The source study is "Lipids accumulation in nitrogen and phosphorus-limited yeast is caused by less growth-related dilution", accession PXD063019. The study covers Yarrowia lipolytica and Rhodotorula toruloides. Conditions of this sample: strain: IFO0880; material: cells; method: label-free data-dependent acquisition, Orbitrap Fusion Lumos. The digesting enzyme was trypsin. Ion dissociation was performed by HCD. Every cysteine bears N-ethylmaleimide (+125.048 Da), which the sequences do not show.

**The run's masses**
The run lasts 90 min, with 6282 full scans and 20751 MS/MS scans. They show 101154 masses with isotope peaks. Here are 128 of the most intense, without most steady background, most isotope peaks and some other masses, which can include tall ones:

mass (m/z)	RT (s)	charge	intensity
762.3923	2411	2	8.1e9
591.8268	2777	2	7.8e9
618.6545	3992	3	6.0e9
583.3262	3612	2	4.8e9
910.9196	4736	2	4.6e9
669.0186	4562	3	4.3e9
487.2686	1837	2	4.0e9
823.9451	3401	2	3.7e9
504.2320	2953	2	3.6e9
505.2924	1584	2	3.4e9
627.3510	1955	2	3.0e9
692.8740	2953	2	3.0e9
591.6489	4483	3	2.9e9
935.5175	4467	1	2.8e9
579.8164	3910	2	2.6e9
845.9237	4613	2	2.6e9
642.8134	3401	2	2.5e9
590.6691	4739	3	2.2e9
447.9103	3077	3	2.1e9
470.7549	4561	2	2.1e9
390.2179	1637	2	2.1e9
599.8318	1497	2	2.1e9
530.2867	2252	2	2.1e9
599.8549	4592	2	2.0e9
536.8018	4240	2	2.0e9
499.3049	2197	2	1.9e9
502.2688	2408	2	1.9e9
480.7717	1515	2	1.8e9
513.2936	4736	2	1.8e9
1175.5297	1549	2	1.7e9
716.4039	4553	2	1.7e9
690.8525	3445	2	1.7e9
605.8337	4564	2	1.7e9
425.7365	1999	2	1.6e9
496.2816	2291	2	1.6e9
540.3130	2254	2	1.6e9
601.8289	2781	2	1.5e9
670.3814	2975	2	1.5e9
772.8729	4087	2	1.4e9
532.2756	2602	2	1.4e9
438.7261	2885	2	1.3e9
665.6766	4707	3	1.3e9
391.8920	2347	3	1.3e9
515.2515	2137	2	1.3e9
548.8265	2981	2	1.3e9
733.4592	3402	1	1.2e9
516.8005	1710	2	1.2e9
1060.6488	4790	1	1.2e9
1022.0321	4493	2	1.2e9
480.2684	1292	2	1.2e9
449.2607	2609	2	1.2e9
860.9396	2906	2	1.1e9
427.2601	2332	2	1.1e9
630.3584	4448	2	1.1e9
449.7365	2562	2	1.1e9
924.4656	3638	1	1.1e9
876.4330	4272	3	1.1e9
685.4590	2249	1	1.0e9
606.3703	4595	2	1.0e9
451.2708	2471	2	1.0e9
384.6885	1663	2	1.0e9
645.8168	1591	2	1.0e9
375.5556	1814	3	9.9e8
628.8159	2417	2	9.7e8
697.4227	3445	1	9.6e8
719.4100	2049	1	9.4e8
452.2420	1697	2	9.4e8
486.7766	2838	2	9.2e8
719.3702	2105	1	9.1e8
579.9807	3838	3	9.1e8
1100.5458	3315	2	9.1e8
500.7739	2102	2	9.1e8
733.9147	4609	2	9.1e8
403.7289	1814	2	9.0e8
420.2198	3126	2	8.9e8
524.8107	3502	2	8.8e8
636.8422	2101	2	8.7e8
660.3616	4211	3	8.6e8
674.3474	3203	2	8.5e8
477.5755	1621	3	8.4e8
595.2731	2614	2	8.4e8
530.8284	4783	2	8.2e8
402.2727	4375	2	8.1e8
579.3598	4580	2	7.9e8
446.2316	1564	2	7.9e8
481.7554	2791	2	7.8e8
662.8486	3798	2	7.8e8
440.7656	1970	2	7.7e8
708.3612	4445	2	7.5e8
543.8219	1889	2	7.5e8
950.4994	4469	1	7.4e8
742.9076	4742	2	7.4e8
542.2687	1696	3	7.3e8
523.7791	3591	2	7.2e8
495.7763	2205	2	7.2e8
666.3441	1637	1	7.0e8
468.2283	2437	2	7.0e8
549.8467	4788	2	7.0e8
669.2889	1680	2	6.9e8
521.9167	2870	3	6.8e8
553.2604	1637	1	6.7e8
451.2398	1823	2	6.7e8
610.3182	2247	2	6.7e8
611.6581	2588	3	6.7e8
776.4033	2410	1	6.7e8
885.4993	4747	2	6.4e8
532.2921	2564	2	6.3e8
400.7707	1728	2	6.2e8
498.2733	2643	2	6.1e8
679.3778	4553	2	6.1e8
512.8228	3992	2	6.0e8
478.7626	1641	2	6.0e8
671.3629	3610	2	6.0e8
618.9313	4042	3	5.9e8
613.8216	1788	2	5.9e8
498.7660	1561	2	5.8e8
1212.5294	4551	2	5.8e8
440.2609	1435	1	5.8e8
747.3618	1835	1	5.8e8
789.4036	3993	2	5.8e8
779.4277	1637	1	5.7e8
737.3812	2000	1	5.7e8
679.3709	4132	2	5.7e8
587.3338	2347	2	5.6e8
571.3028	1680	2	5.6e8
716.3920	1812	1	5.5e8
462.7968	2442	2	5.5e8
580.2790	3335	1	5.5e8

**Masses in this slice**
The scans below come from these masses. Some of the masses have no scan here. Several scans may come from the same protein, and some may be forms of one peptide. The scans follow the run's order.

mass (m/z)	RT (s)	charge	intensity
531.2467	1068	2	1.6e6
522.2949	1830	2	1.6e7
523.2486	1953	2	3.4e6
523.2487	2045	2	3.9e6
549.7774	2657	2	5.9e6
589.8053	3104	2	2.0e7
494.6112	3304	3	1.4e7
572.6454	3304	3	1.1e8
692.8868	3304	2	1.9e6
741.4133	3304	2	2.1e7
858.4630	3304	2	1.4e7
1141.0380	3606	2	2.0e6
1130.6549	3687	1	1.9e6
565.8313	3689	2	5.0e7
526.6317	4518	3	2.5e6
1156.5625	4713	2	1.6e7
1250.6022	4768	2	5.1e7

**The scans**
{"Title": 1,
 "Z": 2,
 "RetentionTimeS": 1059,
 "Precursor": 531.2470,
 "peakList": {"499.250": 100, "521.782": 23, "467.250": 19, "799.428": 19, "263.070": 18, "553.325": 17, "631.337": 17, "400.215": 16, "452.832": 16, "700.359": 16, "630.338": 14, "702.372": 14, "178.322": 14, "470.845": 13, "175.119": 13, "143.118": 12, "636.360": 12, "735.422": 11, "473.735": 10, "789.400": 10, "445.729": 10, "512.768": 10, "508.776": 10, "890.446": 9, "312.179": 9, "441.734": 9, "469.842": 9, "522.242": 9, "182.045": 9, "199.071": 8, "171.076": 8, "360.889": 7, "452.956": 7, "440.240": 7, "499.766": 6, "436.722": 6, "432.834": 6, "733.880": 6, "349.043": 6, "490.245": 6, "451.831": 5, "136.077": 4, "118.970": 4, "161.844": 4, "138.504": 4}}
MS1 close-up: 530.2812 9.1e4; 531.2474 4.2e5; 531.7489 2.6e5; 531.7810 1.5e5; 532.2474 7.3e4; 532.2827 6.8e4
Fragment annotation: 175.119 [y1 +R]; 312.179 [y2 +H]; 440.240 [y3 +Q]; 553.325 [y4 +L]; 700.359 [y5 +M(ox)]; 799.428 [y6 +V]; 400.215 [y6++]; 473.735 [y7++ +M(ox)]; 263.070 [b2 +DM(ox)]; 636.360 [y5-CH4SO]; 441.734 [y7-CH4SO++]; 199.071 [b2-CH4SO]; 499.250 [parent-CH4SO++]; 522.242 [parent-H2O++]
Best hit: DM(ox)VM(ox)LQHR
Confidence: 99%
Close rivals: none found
Source protein: Saccharopine dehydrogenase [NADP(+), L-glutamate-forming] (AAT19DRAFT_16833, A0A2T0A4G7)

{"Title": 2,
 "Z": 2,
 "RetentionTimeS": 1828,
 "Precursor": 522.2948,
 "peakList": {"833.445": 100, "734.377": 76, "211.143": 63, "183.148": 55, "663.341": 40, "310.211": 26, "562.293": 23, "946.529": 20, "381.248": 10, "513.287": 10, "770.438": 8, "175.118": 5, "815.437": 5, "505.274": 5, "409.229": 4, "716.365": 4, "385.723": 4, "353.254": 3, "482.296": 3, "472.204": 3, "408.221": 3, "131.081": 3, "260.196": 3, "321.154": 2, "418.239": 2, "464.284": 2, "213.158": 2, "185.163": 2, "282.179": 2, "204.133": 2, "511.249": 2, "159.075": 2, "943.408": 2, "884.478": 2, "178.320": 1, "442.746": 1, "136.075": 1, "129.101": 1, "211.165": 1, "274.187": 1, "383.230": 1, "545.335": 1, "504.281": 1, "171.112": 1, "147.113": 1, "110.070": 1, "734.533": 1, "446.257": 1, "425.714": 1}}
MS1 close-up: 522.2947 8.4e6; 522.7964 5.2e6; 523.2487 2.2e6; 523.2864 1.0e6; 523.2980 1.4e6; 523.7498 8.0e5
Fragment annotation: 175.118 [y1 +R]; 274.187 [y2 +V]; 418.239 [y4 +SG]; 505.274 [y5 +S]; 562.293 [y6 +G]; 663.341 [y7 +T]; 734.377 [y8 +A]; 833.445 [y9 +V]; 946.529 [y10 +L]; 211.143 [b2 +PL]; 310.211 [b3 +V]; 381.248 [b4 +A]; 482.296 [b5 +T]; 716.365 [y8-H2O]; 815.437 [y9-H2O]; 408.221 [y9-H2O++]; 464.284 [b5-H2O]; 183.148 [a2]; 353.254 [a4]; 513.287 [parent-H2O++]; 131.081 [internal TG-CO]; 159.075 [internal TG]; 171.112 [internal VA]; 185.163 [internal LV-CO]; 213.158 [internal LV]
Best hit: PLVATGSSGVR
Confidence: 99%
Close rivals: none found
Source protein: SRF-type transcription factor RlmA (AAT19DRAFT_12203, A0A2T0AFK9)

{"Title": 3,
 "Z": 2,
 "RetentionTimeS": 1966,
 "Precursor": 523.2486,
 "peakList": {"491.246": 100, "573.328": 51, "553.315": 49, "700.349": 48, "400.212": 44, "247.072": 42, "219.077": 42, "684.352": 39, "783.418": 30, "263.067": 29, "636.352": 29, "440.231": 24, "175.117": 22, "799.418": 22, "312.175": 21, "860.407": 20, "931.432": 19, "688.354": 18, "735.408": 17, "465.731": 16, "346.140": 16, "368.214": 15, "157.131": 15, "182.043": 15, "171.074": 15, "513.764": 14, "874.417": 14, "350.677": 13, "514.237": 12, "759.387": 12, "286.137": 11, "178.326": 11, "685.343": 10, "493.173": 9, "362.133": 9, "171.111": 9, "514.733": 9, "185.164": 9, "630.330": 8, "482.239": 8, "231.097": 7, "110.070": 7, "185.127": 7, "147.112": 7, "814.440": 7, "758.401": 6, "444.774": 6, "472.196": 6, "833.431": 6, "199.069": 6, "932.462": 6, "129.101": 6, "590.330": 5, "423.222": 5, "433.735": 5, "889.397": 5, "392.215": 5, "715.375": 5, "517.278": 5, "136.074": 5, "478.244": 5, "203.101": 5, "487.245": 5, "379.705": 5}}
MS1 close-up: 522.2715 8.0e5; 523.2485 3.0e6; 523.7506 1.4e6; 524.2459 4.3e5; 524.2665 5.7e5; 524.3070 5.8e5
Relative to scan 1, the neutral mass is about 16.00 Da lighter. Shared peaks include that scan's y1, y2, y3, y4, y5, y6 and y6++. Moved by the same mass, divided by the ion's charge: that scan's b2 to 247.072, y7++ to 465.731.
Fragment annotation: 175.117 [y1 +R]; 312.175 [y2 +H]; 440.231 [y3 +Q]; 553.315 [y4 +L]; 700.349 [y5 +M(ox)]; 350.677 [y5++]; 799.418 [y6 +V]; 400.212 [y6++]; 465.731 [y7++ +M]; 247.072 [b2 +DM]; 346.140 [b3 +V]; 493.173 [b4 +M(ox)]; 636.352 [y5-CH4SO]; 368.214 [y6-CH4SO++]; 433.735 [y7-CH4SO++]; 219.077 [a2]; 491.246 [parent-CH4SO++]; 514.237 [parent-H2O++]; 514.733 [parent-NH3++]; 110.070 [imm(H)]
Best hit: DMVM(ox)LQHR
Confidence: 98%
Close rivals: none found
Source protein: Saccharopine dehydrogenase [NADP(+), L-glutamate-forming] (AAT19DRAFT_16833, A0A2T0A4G7)

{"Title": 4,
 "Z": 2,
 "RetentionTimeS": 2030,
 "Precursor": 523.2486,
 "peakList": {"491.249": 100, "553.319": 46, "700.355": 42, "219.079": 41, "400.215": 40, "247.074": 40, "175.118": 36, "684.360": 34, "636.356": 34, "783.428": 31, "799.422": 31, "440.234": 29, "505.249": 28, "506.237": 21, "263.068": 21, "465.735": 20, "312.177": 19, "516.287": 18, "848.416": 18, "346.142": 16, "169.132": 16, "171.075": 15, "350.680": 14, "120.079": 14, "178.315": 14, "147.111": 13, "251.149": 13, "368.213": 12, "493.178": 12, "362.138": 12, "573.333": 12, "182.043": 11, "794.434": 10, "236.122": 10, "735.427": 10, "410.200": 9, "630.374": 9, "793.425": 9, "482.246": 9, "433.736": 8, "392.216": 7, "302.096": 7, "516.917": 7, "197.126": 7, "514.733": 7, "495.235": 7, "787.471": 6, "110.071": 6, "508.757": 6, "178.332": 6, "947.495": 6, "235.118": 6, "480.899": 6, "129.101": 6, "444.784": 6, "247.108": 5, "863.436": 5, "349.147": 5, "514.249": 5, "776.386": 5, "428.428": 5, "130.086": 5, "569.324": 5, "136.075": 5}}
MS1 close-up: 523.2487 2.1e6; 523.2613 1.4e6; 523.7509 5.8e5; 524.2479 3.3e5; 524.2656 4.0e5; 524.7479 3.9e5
The same precursor as scan 3. Shared peaks include scan 3's y2, y3, y4, y5, y5++, y6, y6++ and y7++.
Fragment annotation: 175.118 [y1 +R]; 312.177 [y2 +H]; 440.234 [y3 +Q]; 553.319 [y4 +L]; 700.355 [y5 +M(ox)]; 350.680 [y5++]; 799.422 [y6 +V]; 400.215 [y6++]; 465.735 [y7++ +M]; 247.074 [b2 +DM]; 346.142 [b3 +V]; 493.178 [b4 +M(ox)]; 636.356 [y5-CH4SO]; 735.427 [y6-CH4SO]; 368.213 [y6-CH4SO++]; 433.736 [y7-CH4SO++]; 219.079 [a2]; 491.249 [parent-CH4SO++]; 514.733 [parent-NH3++]; 110.071 [imm(H)]
Best hit: DMVM(ox)LQHR
Confidence: 99%
Close rivals: none found
Source protein: Saccharopine dehydrogenase [NADP(+), L-glutamate-forming] (AAT19DRAFT_16833, A0A2T0A4G7)

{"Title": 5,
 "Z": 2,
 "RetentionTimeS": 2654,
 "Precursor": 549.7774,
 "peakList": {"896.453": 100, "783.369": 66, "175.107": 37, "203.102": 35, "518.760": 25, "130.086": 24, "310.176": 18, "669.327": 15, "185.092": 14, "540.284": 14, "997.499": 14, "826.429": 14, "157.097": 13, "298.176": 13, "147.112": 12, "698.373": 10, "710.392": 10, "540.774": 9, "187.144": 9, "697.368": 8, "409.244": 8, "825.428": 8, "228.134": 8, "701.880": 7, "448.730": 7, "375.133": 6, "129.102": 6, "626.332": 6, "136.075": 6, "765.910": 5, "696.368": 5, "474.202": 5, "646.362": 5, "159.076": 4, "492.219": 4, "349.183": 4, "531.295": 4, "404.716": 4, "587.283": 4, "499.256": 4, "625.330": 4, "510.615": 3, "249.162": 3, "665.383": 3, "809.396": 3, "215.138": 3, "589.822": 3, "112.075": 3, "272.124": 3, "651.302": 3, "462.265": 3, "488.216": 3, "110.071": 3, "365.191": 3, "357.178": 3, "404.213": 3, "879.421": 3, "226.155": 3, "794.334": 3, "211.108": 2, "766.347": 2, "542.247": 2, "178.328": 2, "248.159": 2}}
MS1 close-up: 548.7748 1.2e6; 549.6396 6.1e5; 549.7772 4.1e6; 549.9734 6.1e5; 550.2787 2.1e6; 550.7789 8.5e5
Fragment annotation: 147.112 [y1 +K]; 310.176 [y2 +Y]; 409.244 [y3 +V]; 540.284 [y4 +M]; 669.327 [y5 +E]; 783.369 [y6 +N]; 896.453 [y7 +L]; 448.730 [y7++]; 997.499 [y8 +T]; 499.256 [y8++]; 203.102 [b2 +TT]; 129.102 [y1-H2O]; 130.086 [y1-NH3]; 766.347 [y6-NH3]; 879.421 [y7-NH3]; 185.092 [b2-H2O]; 298.176 [b3-H2O]; 542.247 [b5-NH3]; 175.107 [a2]; 540.774 [parent-H2O++]; 187.144 [internal TL-CO]; 215.138 [internal TL]; 228.134 [internal LN]; 357.178 [internal LNE]; 375.133 [internal NEM]; 474.202 [internal NEMV]; 488.216 [internal LNEM]; 136.075 [imm(Y)]
Best hit: TTLNEMVYK
Confidence: 99%
Close rivals: none found
Source protein: histidine kinase (FGENESH: predicted gene_12.203, A0A0K3CNB3)

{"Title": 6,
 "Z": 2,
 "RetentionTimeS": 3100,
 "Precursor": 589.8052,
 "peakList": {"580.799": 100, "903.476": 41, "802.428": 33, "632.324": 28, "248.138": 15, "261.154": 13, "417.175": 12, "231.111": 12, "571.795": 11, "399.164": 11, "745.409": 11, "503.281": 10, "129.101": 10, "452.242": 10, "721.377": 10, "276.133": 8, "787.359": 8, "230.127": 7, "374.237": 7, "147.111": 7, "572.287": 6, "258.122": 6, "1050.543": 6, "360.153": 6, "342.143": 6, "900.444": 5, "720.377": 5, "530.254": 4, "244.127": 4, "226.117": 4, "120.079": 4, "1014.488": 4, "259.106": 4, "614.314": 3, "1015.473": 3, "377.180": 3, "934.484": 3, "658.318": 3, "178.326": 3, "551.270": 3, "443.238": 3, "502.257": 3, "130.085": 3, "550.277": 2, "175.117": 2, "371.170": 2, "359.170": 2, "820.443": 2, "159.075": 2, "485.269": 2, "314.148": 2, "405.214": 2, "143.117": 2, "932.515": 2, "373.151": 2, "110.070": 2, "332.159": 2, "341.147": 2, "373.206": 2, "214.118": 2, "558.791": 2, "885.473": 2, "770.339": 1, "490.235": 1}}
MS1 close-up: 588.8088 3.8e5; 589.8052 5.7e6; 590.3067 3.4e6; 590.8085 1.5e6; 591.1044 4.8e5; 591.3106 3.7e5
Fragment annotation: 147.111 [y1 +K]; 261.154 [y2 +N]; 374.237 [y3 +L]; 503.281 [y4 +E]; 632.324 [y5 +E]; 745.409 [y6 +L]; 373.206 [y6++]; 802.428 [y7 +G]; 903.476 [y8 +T]; 452.242 [y8++]; 1050.543 [y9 +F]; 276.133 [b2 +QF]; 377.180 [b3 +T]; 129.101 [y1-H2O]; 130.085 [y1-NH3]; 244.127 [y2-NH3]; 485.269 [y4-H2O]; 614.314 [y5-H2O]; 885.473 [y8-H2O]; 443.238 [y8-H2O++]; 258.122 [b2-H2O]; 259.106 [b2-NH3]; 359.170 [b3-H2O]; 360.153 [b3-NH3]; 417.175 [b4-NH3]; 530.254 [b5-NH3]; 658.318 [b6-H2O]; 787.359 [b7-H2O]; 900.444 [b8-H2O]; 1014.488 [b9-H2O]; 1015.473 [b9-NH3]; 248.138 [a2]; 580.799 [parent-H2O++]; 159.075 [internal TG]; 120.079 [imm(F)]
Best hit: QFTGLEELNK
Confidence: 99%
Close rivals: none found
Source protein: Trehalase (FGENESH: predicted gene_1.189, A0A0K3C663)

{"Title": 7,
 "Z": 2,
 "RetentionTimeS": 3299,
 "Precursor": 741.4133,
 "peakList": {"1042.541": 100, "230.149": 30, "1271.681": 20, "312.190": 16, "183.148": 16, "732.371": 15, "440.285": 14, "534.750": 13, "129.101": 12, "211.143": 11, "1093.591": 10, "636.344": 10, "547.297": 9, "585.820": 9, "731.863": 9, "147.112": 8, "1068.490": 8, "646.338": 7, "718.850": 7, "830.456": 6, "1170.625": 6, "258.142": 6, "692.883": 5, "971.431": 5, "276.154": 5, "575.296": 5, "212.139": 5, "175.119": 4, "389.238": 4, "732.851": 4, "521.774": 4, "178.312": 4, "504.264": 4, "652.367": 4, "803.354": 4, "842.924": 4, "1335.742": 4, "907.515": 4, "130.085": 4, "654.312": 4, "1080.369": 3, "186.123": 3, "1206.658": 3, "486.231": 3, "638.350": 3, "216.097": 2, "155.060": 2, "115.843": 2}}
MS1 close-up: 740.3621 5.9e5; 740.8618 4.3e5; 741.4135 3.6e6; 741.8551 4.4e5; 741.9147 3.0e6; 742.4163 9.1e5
Fragment annotation: 147.112 [y1 +K]; 276.154 [y2 +E]; 389.238 [y3 +I]; 504.264 [y4 +D]; 575.296 [y5 +A]; 646.338 [y6 +A]; 830.456 [y8 +AI]; 1042.541 [y10 +PD]; 521.774 [y10++]; 1170.625 [y11 +K]; 585.820 [y11++]; 1271.681 [y12 +T]; 636.344 [y12++]; 692.883 [y13++ +I]; 211.143 [b2 +PI]; 312.190 [b3 +T]; 440.285 [b4 +K]; 652.367 [b6 +PD]; 907.515 [b9 +AIA]; 1093.591 [b11 +AD]; 547.297 [b11++]; 1206.658 [b12 +I]; 129.101 [y1-H2O]; 130.085 [y1-NH3]; 258.142 [y2-H2O]; 183.148 [a2]; 212.139 [internal TK-H2O]; 230.149 [internal TK]
Best hit: PITKPDAIAADIEK
Confidence: 99%
Close rivals: none found
Source protein: Trehalase (FGENESH: predicted gene_1.189, A0A0K3C663)

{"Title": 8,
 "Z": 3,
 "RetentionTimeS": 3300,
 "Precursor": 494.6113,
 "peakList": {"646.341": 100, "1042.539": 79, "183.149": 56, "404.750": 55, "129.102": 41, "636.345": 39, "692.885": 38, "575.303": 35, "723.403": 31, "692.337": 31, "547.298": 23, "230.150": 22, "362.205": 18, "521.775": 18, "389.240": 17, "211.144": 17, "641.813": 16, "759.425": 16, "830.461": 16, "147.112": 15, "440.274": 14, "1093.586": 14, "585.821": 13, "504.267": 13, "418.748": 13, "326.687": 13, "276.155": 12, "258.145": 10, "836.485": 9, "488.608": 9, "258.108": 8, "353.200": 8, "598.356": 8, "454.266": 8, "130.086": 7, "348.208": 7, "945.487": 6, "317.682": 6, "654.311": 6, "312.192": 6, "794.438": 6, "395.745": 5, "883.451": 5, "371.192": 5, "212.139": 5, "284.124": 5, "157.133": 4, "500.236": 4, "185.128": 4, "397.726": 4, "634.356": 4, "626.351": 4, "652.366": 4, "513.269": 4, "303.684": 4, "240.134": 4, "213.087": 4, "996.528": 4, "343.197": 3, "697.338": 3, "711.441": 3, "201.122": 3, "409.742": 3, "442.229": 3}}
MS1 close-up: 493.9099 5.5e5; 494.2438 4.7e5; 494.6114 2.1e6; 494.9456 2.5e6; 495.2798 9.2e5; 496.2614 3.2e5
The same neutral mass as scan 7, in a different charge state and at about the same time. Recurring here: scan 7's y5, y6, y8, y10, y10++, y11++, y12++ and y13++.
Fragment annotation: 147.112 [y1 +K]; 276.155 [y2 +E]; 389.240 [y3 +I]; 504.267 [y4 +D]; 575.303 [y5 +A]; 646.341 [y6 +A]; 759.425 [y7 +I]; 830.461 [y8 +A]; 945.487 [y9 +D]; 1042.539 [y10 +P]; 521.775 [y10++]; 585.821 [y11++ +K]; 636.345 [y12++ +T]; 692.885 [y13++ +I]; 211.144 [b2 +PI]; 312.192 [b3 +T]; 652.366 [b6 +KPD]; 326.687 [b6++]; 723.403 [b7 +A]; 362.205 [b7++]; 836.485 [b8 +I]; 418.748 [b8++]; 454.266 [b9++ +A]; 1093.586 [b11 +AD]; 547.298 [b11++]; 129.102 [y1-H2O]; 130.086 [y1-NH3]; 258.145 [y2-H2O]; 634.356 [b6-H2O]; 317.682 [b6-H2O++]; 353.200 [b7-H2O++]; 409.742 [b8-H2O++]; 183.149 [a2]; 488.608 [parent-H2O+++]; 157.133 [internal AI-CO]; 185.128 [internal AI]; 212.139 [internal TK-H2O]; 213.087 [internal PD]; 230.150 [internal TK]; 258.108 [internal AAD]; 284.124 [internal PDA]; 371.192 [internal DAIA]; 442.229 [internal TKPD]
Best hit: PITKPDAIAADIEK
Confidence: 99%
Close rivals: none found
Source protein: Trehalase (FGENESH: predicted gene_1.189, A0A0K3C663)

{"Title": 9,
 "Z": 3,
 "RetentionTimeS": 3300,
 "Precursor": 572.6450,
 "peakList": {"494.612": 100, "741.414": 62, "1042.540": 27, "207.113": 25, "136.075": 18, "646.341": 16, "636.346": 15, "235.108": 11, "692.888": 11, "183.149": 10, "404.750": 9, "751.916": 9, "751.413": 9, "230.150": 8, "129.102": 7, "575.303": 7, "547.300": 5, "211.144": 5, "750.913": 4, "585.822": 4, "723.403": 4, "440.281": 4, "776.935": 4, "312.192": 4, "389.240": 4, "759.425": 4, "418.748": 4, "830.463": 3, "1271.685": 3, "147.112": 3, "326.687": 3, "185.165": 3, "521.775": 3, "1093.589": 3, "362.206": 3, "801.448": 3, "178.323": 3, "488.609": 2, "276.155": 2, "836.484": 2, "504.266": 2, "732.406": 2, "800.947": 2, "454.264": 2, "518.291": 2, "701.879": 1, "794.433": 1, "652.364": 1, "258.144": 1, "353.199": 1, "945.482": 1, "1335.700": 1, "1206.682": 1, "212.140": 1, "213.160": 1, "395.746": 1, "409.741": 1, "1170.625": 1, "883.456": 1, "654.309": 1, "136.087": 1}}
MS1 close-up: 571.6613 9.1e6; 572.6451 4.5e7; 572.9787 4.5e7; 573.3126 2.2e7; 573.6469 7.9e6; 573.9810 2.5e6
Against scan 8, this peptide measures about 234.10 Da heavier. The two peak together, so the shorter may have broken off the longer in the ion source. Recurring here: that scan's y7, y8, y9, y10, y10++, y11++, y12++ and y13++.
Fragment annotation: 147.112 [y1 +K]; 276.155 [y2 +E]; 389.240 [y3 +I]; 504.266 [y4 +D]; 575.303 [y5 +A]; 646.341 [y6 +A]; 759.425 [y7 +I]; 830.463 [y8 +A]; 945.482 [y9 +D]; 1042.540 [y10 +P]; 521.775 [y10++]; 585.822 [y11++ +K]; 1271.685 [y12 +T]; 636.346 [y12++]; 692.888 [y13++ +I]; 741.414 [y14++ +P]; 494.612 [y14+++]; 776.935 [y15++ +A]; 518.291 [y15+++]; 235.108 [b2 +YA]; 129.102 [y1-H2O]; 258.144 [y2-H2O]; 732.406 [y14-H2O++]; 207.113 [a2]; 183.149 [internal PI-CO]; 211.144 [internal PI]; 212.140 [internal TK-H2O]; 230.150 [internal TK]; 312.192 [internal PIT]; 652.364 [internal PITKPD]; 136.075 [imm(Y)]
Best hit: YAPITKPDAIAADIEK
Confidence: 99%
Close rivals: none found
Source protein: Trehalase (FGENESH: predicted gene_1.189, A0A0K3C663)

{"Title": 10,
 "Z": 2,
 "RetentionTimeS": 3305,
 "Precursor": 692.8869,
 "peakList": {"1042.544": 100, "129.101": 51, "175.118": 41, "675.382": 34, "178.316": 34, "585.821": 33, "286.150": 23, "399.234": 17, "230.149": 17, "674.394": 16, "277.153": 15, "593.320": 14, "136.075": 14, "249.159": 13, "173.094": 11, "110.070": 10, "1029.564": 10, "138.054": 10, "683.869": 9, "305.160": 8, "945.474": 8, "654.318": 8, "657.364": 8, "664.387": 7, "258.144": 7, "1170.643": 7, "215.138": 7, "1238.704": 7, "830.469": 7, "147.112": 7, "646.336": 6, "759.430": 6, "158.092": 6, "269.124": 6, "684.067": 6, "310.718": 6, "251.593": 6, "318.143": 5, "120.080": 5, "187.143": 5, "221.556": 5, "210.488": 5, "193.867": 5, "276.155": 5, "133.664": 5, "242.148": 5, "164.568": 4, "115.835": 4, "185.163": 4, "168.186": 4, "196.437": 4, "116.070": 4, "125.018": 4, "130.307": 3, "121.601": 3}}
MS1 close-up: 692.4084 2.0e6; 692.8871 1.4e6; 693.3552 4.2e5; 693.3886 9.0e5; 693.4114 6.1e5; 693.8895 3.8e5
Against scan 7, the neutral mass is about 97.05 Da lighter. The two peak together, so the shorter may have broken off the longer in the ion source. Shared peaks include that scan's y1, y2, y6, y8, y10, y11 and y11++. Moved by the same mass: scan 7's b3 to 215.138 (b2 here).
Fragment annotation: 147.112 [y1 +K]; 276.155 [y2 +E]; 646.336 [y6]; 759.430 [y7 +I]; 830.469 [y8 +A]; 945.474 [y9 +D]; 1042.544 [y10 +P]; 1170.643 [y11 +K]; 585.821 [y11++]; 215.138 [b2 +IT]; 129.101 [y1-H2O]; 258.144 [y2-H2O]; 305.160 [b6-NH3++]; 187.143 [a2]; 683.869 [parent-H2O++]
Best hit: ITKPDAIAADIEK
Confidence: 99%
Close rivals: none found
Source protein: Trehalase (FGENESH: predicted gene_1.189, A0A0K3C663)

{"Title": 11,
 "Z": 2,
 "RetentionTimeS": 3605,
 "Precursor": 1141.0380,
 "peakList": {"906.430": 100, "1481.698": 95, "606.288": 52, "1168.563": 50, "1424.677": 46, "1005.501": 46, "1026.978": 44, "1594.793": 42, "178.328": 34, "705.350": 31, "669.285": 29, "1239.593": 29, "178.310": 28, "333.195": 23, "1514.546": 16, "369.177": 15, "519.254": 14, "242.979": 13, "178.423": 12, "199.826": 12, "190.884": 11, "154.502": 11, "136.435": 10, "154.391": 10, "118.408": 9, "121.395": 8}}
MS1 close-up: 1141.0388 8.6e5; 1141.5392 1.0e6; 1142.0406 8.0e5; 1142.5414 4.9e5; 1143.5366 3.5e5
Fragment annotation: 333.195 [y2 +WK]; 519.254 [y4 +GE]; 606.288 [y5 +S]; 705.350 [y6 +V]; 906.430 [y8 +SN]; 1005.501 [y9 +V]; 1168.563 [y10 +Y]; 1239.593 [y11 +A]; 1424.677 [y13 +GQ]; 1481.698 [y14 +G]; 1594.793 [y15 +L]; 1026.978 [y20++]; 369.177 [b4-H2O]; 669.285 [b7-H2O]
Best hit: EVGTDGQLGGQAYVSNVSGEWK
Confidence: 99%
Close rivals: none found
Source protein: histidine kinase (FGENESH: predicted gene_12.203, A0A0K3CNB3)

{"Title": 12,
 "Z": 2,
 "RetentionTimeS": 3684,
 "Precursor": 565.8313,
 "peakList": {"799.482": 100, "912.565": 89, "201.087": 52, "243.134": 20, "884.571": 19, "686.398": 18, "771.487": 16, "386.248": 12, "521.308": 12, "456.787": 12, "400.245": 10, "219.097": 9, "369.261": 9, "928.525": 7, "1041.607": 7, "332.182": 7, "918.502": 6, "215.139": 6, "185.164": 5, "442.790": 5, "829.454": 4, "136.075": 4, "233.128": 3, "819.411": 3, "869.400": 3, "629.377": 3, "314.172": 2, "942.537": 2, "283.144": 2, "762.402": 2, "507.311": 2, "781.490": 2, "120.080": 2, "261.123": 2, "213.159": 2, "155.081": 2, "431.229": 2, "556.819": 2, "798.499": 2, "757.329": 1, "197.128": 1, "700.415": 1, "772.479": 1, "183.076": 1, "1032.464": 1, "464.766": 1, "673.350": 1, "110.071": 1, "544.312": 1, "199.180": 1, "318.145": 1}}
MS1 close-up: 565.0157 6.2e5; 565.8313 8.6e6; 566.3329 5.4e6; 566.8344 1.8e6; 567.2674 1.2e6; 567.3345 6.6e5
Fragment annotation: 219.097 [y2 +EA]; 332.182 [y3 +L]; 762.402 [y7]; 918.502 [y8 +R]; 213.159 [b2 +LV]; 369.261 [b3 +R]; 629.377 [b5 +PY]; 686.398 [b6 +G]; 799.482 [b7 +I]; 400.245 [b7++]; 912.565 [b8 +L]; 456.787 [b8++]; 1041.607 [b9 +E]; 521.308 [b9++]; 201.087 [y2-H2O]; 314.172 [y3-H2O]; 185.164 [a2]; 771.487 [a7]; 884.571 [a8]; 215.139 [internal LE-CO]; 233.128 [internal PY-CO]; 243.134 [internal LE]; 261.123 [internal PY]; 318.145 [internal PYG]; 431.229 [internal PYGI]; 544.312 [internal PYGIL]; 673.350 [internal PYGILE]; 136.075 [imm(Y)]
Best hit: LVRPYGILEA
Confidence: 99%
Close rivals: none found
Source protein: Small subunit of acetolactate synthase-domain containing protein (FGENESH: predicted gene_11.97, A0A0K3CMP7)

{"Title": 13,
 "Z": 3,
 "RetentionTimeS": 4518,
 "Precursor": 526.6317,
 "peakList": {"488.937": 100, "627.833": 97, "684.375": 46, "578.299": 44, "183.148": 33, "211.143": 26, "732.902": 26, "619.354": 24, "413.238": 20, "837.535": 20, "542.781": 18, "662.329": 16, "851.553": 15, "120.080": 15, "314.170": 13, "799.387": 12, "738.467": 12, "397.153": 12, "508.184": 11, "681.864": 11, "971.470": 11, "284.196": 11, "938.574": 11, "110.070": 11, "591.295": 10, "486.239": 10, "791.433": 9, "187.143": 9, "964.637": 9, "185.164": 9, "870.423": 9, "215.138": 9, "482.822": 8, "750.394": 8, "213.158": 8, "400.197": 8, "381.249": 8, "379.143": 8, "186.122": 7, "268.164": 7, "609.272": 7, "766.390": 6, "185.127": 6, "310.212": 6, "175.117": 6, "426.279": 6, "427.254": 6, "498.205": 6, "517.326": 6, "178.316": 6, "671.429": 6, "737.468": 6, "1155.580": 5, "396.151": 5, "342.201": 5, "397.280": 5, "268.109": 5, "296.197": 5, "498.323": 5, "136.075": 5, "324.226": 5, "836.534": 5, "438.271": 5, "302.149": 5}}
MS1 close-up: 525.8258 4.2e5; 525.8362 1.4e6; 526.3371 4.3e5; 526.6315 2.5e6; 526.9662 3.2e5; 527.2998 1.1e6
Fragment annotation: 175.117 [y1 +R]; 591.295 [y5]; 662.329 [y6 +A]; 799.387 [y7 +H]; 400.197 [y7++]; 870.423 [y8 +A]; 971.470 [y9 +T]; 486.239 [y9++]; 542.781 [y10++ +L]; 578.299 [y11++ +A]; 627.833 [y12++ +V]; 684.375 [y13++ +I]; 732.902 [y14++ +P]; 488.937 [y14+++]; 211.143 [b2 +LP]; 324.226 [b3 +I]; 183.148 [a2]; 185.127 [internal AL]; 185.164 [internal IV-CO]; 187.143 [internal LT-CO]; 213.158 [internal IV]; 215.138 [internal LT]; 284.196 [internal IVA]; 310.212 [internal PIV]; 381.249 [internal PIVA]; 397.280 [internal IVAL]; 110.070 [imm(H)]
Best hit: LPIVALTAHAMLGDR
Confidence: 99%
Close rivals: none found
Source protein: histidine kinase (FGENESH: predicted gene_12.203, A0A0K3CNB3)

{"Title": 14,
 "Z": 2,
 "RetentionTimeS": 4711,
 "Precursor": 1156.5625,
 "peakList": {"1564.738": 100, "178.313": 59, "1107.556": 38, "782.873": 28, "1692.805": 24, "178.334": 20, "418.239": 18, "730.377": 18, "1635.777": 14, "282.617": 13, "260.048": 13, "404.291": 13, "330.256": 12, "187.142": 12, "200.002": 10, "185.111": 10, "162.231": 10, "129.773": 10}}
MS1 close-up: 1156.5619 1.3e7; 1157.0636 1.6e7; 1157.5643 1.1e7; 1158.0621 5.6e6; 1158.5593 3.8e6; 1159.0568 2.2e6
Fragment annotation: 418.239 [y4]; 1107.556 [y11]; 1564.738 [y16]; 782.873 [y16++]; 1635.777 [y17 +A]; 1692.805 [y18 +G]; 730.377 [b7-H2O]; 187.142 [a2]
Best hit: TLLEYGAPTGSDGPSFMAVSVGR
Confidence: 60%
Close rivals: none found
Source protein: Saccharopine dehydrogenase [NADP(+), L-glutamate-forming] (AAT19DRAFT_16833, A0A2T0A4G7), if the peptide is right

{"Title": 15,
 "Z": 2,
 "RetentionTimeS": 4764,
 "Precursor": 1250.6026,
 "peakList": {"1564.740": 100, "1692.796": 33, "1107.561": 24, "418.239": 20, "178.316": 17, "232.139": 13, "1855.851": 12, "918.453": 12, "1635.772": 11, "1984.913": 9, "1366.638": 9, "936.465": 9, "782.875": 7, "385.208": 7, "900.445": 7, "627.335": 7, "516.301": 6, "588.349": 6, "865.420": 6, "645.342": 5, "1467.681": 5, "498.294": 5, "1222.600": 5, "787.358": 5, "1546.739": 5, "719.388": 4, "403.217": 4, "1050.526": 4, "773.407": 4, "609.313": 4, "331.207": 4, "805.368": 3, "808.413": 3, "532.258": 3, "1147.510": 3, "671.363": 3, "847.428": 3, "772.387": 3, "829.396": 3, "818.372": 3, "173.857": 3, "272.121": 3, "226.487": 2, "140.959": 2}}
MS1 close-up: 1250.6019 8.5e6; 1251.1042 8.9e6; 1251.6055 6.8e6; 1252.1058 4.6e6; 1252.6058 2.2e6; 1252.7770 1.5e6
Fragment annotation: 232.139 [y2 +GR]; 331.207 [y3 +V]; 418.239 [y4 +S]; 588.349 [y6 +AV]; 719.388 [y7 +M]; 1050.526 [y10 +PSF]; 1107.561 [y11 +G]; 1222.600 [y12 +D]; 1366.638 [y14 +GS]; 1467.681 [y15 +T]; 1564.740 [y16 +P]; 782.875 [y16++]; 1635.772 [y17 +A]; 1692.796 [y18 +G]; 1855.851 [y19 +Y]; 1984.913 [y20 +E]; 403.217 [b4]; 516.301 [b5 +L]; 645.342 [b6 +E]; 808.413 [b7 +Y]; 865.420 [b8 +G]; 936.465 [b9 +A]; 1546.739 [y16-H2O]; 272.121 [b3-H2O]; 385.208 [b4-H2O]; 498.294 [b5-H2O]; 627.335 [b6-H2O]; 847.428 [b8-H2O]; 918.453 [b9-H2O]
Best hit: TSTLLEYGAPTGSDGPSFMAVSVGR
Confidence: 99%
Close rivals: none found
Source protein: Saccharopine dehydrogenase [NADP(+), L-glutamate-forming] (AAT19DRAFT_16833, A0A2T0A4G7)

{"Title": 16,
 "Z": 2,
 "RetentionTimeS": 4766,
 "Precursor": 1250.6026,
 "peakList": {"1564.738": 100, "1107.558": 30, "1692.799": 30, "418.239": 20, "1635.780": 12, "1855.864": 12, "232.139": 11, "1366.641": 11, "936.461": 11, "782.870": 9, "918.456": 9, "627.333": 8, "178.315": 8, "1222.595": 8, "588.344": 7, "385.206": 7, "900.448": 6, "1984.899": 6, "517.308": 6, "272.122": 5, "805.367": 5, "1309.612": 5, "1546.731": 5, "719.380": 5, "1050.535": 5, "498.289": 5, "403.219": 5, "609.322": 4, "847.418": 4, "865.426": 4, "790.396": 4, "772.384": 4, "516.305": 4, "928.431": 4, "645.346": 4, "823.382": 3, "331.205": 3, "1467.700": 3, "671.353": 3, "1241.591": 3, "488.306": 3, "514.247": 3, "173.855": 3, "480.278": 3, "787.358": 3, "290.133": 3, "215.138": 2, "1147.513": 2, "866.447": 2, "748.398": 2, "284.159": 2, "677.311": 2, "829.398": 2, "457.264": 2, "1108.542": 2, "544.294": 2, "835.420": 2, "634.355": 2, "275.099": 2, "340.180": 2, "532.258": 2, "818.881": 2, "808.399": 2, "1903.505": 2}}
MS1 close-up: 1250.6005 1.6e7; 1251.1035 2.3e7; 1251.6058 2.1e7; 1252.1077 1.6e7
Same precursor as scan 15 and at about the same time. Recurring here: that scan's y14, y15, y16, y16++, y17, y18, y19 and y20.
Fragment annotation: 232.139 [y2 +GR]; 331.205 [y3 +V]; 418.239 [y4 +S]; 517.308 [y5 +V]; 588.344 [y6 +A]; 719.380 [y7 +M]; 866.447 [y8 +F]; 1050.535 [y10 +PS]; 1107.558 [y11 +G]; 1222.595 [y12 +D]; 1309.612 [y13 +S]; 1366.641 [y14 +G]; 1467.700 [y15 +T]; 1564.738 [y16 +P]; 782.870 [y16++]; 1635.780 [y17 +A]; 1692.799 [y18 +G]; 1855.864 [y19 +Y]; 928.431 [y19++]; 1984.899 [y20 +E]; 290.133 [b3 +TST]; 403.219 [b4 +L]; 516.305 [b5 +L]; 645.346 [b6 +E]; 808.399 [b7 +Y]; 865.426 [b8 +G]; 936.461 [b9 +A]; 1546.731 [y16-H2O]; 272.122 [b3-H2O]; 385.206 [b4-H2O]; 498.289 [b5-H2O]; 627.333 [b6-H2O]; 790.396 [b7-H2O]; 847.418 [b8-H2O]; 918.456 [b9-H2O]; 488.306 [a5]; 1241.591 [parent-H2O++]; 215.138 [internal TL]; 457.264 [internal TLLE]
Best hit: TSTLLEYGAPTGSDGPSFMAVSVGR
Confidence: 99%
Close rivals: none found
Source protein: Saccharopine dehydrogenase [NADP(+), L-glutamate-forming] (AAT19DRAFT_16833, A0A2T0A4G7)

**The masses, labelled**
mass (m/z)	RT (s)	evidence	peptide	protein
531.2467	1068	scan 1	DM(ox)VM(ox)LQHR	Saccharopine dehydrogenase [NADP(+), L-glutamate-forming] (A0A2T0A4G7)
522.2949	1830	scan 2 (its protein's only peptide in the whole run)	PLVATGSSGVR	SRF-type transcription factor RlmA (A0A2T0AFK9) (rests on one peptide)
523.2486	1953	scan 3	DMVM(ox)LQHR	Saccharopine dehydrogenase [NADP(+), L-glutamate-forming] (A0A2T0A4G7)
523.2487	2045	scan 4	DMVM(ox)LQHR	Saccharopine dehydrogenase [NADP(+), L-glutamate-forming] (A0A2T0A4G7)
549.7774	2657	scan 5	TTLNEMVYK	histidine kinase (A0A0K3CNB3)
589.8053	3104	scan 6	QFTGLEELNK	Trehalase (A0A0K3C663)
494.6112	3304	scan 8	PITKPDAIAADIEK	Trehalase (A0A0K3C663)
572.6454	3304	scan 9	YAPITKPDAIAADIEK	Trehalase (A0A0K3C663)
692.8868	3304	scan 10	ITKPDAIAADIEK	Trehalase (A0A0K3C663)
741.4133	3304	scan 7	PITKPDAIAADIEK	Trehalase (A0A0K3C663)
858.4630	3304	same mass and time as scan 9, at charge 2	YAPITKPDAIAADIEK	Trehalase (A0A0K3C663)
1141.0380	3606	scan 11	EVGTDGQLGGQAYVSNVSGEWK	histidine kinase (A0A0K3CNB3)
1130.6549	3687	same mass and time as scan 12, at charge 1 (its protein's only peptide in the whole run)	LVRPYGILEA	Small subunit of acetolactate synthase-domain containing protein (A0A0K3CMP7) (rests on one peptide)
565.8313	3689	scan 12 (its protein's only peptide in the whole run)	LVRPYGILEA	Small subunit of acetolactate synthase-domain containing protein (A0A0K3CMP7) (rests on one peptide)
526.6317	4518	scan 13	LPIVALTAHAMLGDR	histidine kinase (A0A0K3CNB3)
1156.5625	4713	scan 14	TLLEYGAPTGSDGPSFMAVSVGR (uncertain)	Saccharopine dehydrogenase [NADP(+), L-glutamate-forming] (A0A2T0A4G7), if the peptide is right
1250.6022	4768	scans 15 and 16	TSTLLEYGAPTGSDGPSFMAVSVGR	Saccharopine dehydrogenase [NADP(+), L-glutamate-forming] (A0A2T0A4G7)

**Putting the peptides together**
- Scans 1, 3, 4, 15 and 16: 2 peptides of Saccharopine dehydrogenase [NADP(+), L-glutamate-forming] (AAT19DRAFT_16833, A0A2T0A4G7). These scans cover residues 657-664 and 678-702 of its 750 residues. Scan 14 may belong here too.
- Scans 5, 11 and 13: 3 peptides of histidine kinase (FGENESH: predicted gene_12.203, A0A0K3CNB3). These scans cover residues 298-306, 596-617 and 1240-1254 of its 1301 residues.
- Scans 6, 7, 8, 9 and 10: 4 peptides of Trehalase (FGENESH: predicted gene_1.189, A0A0K3C663). These scans cover residues 669-678 and 769-784 of its 790 residues.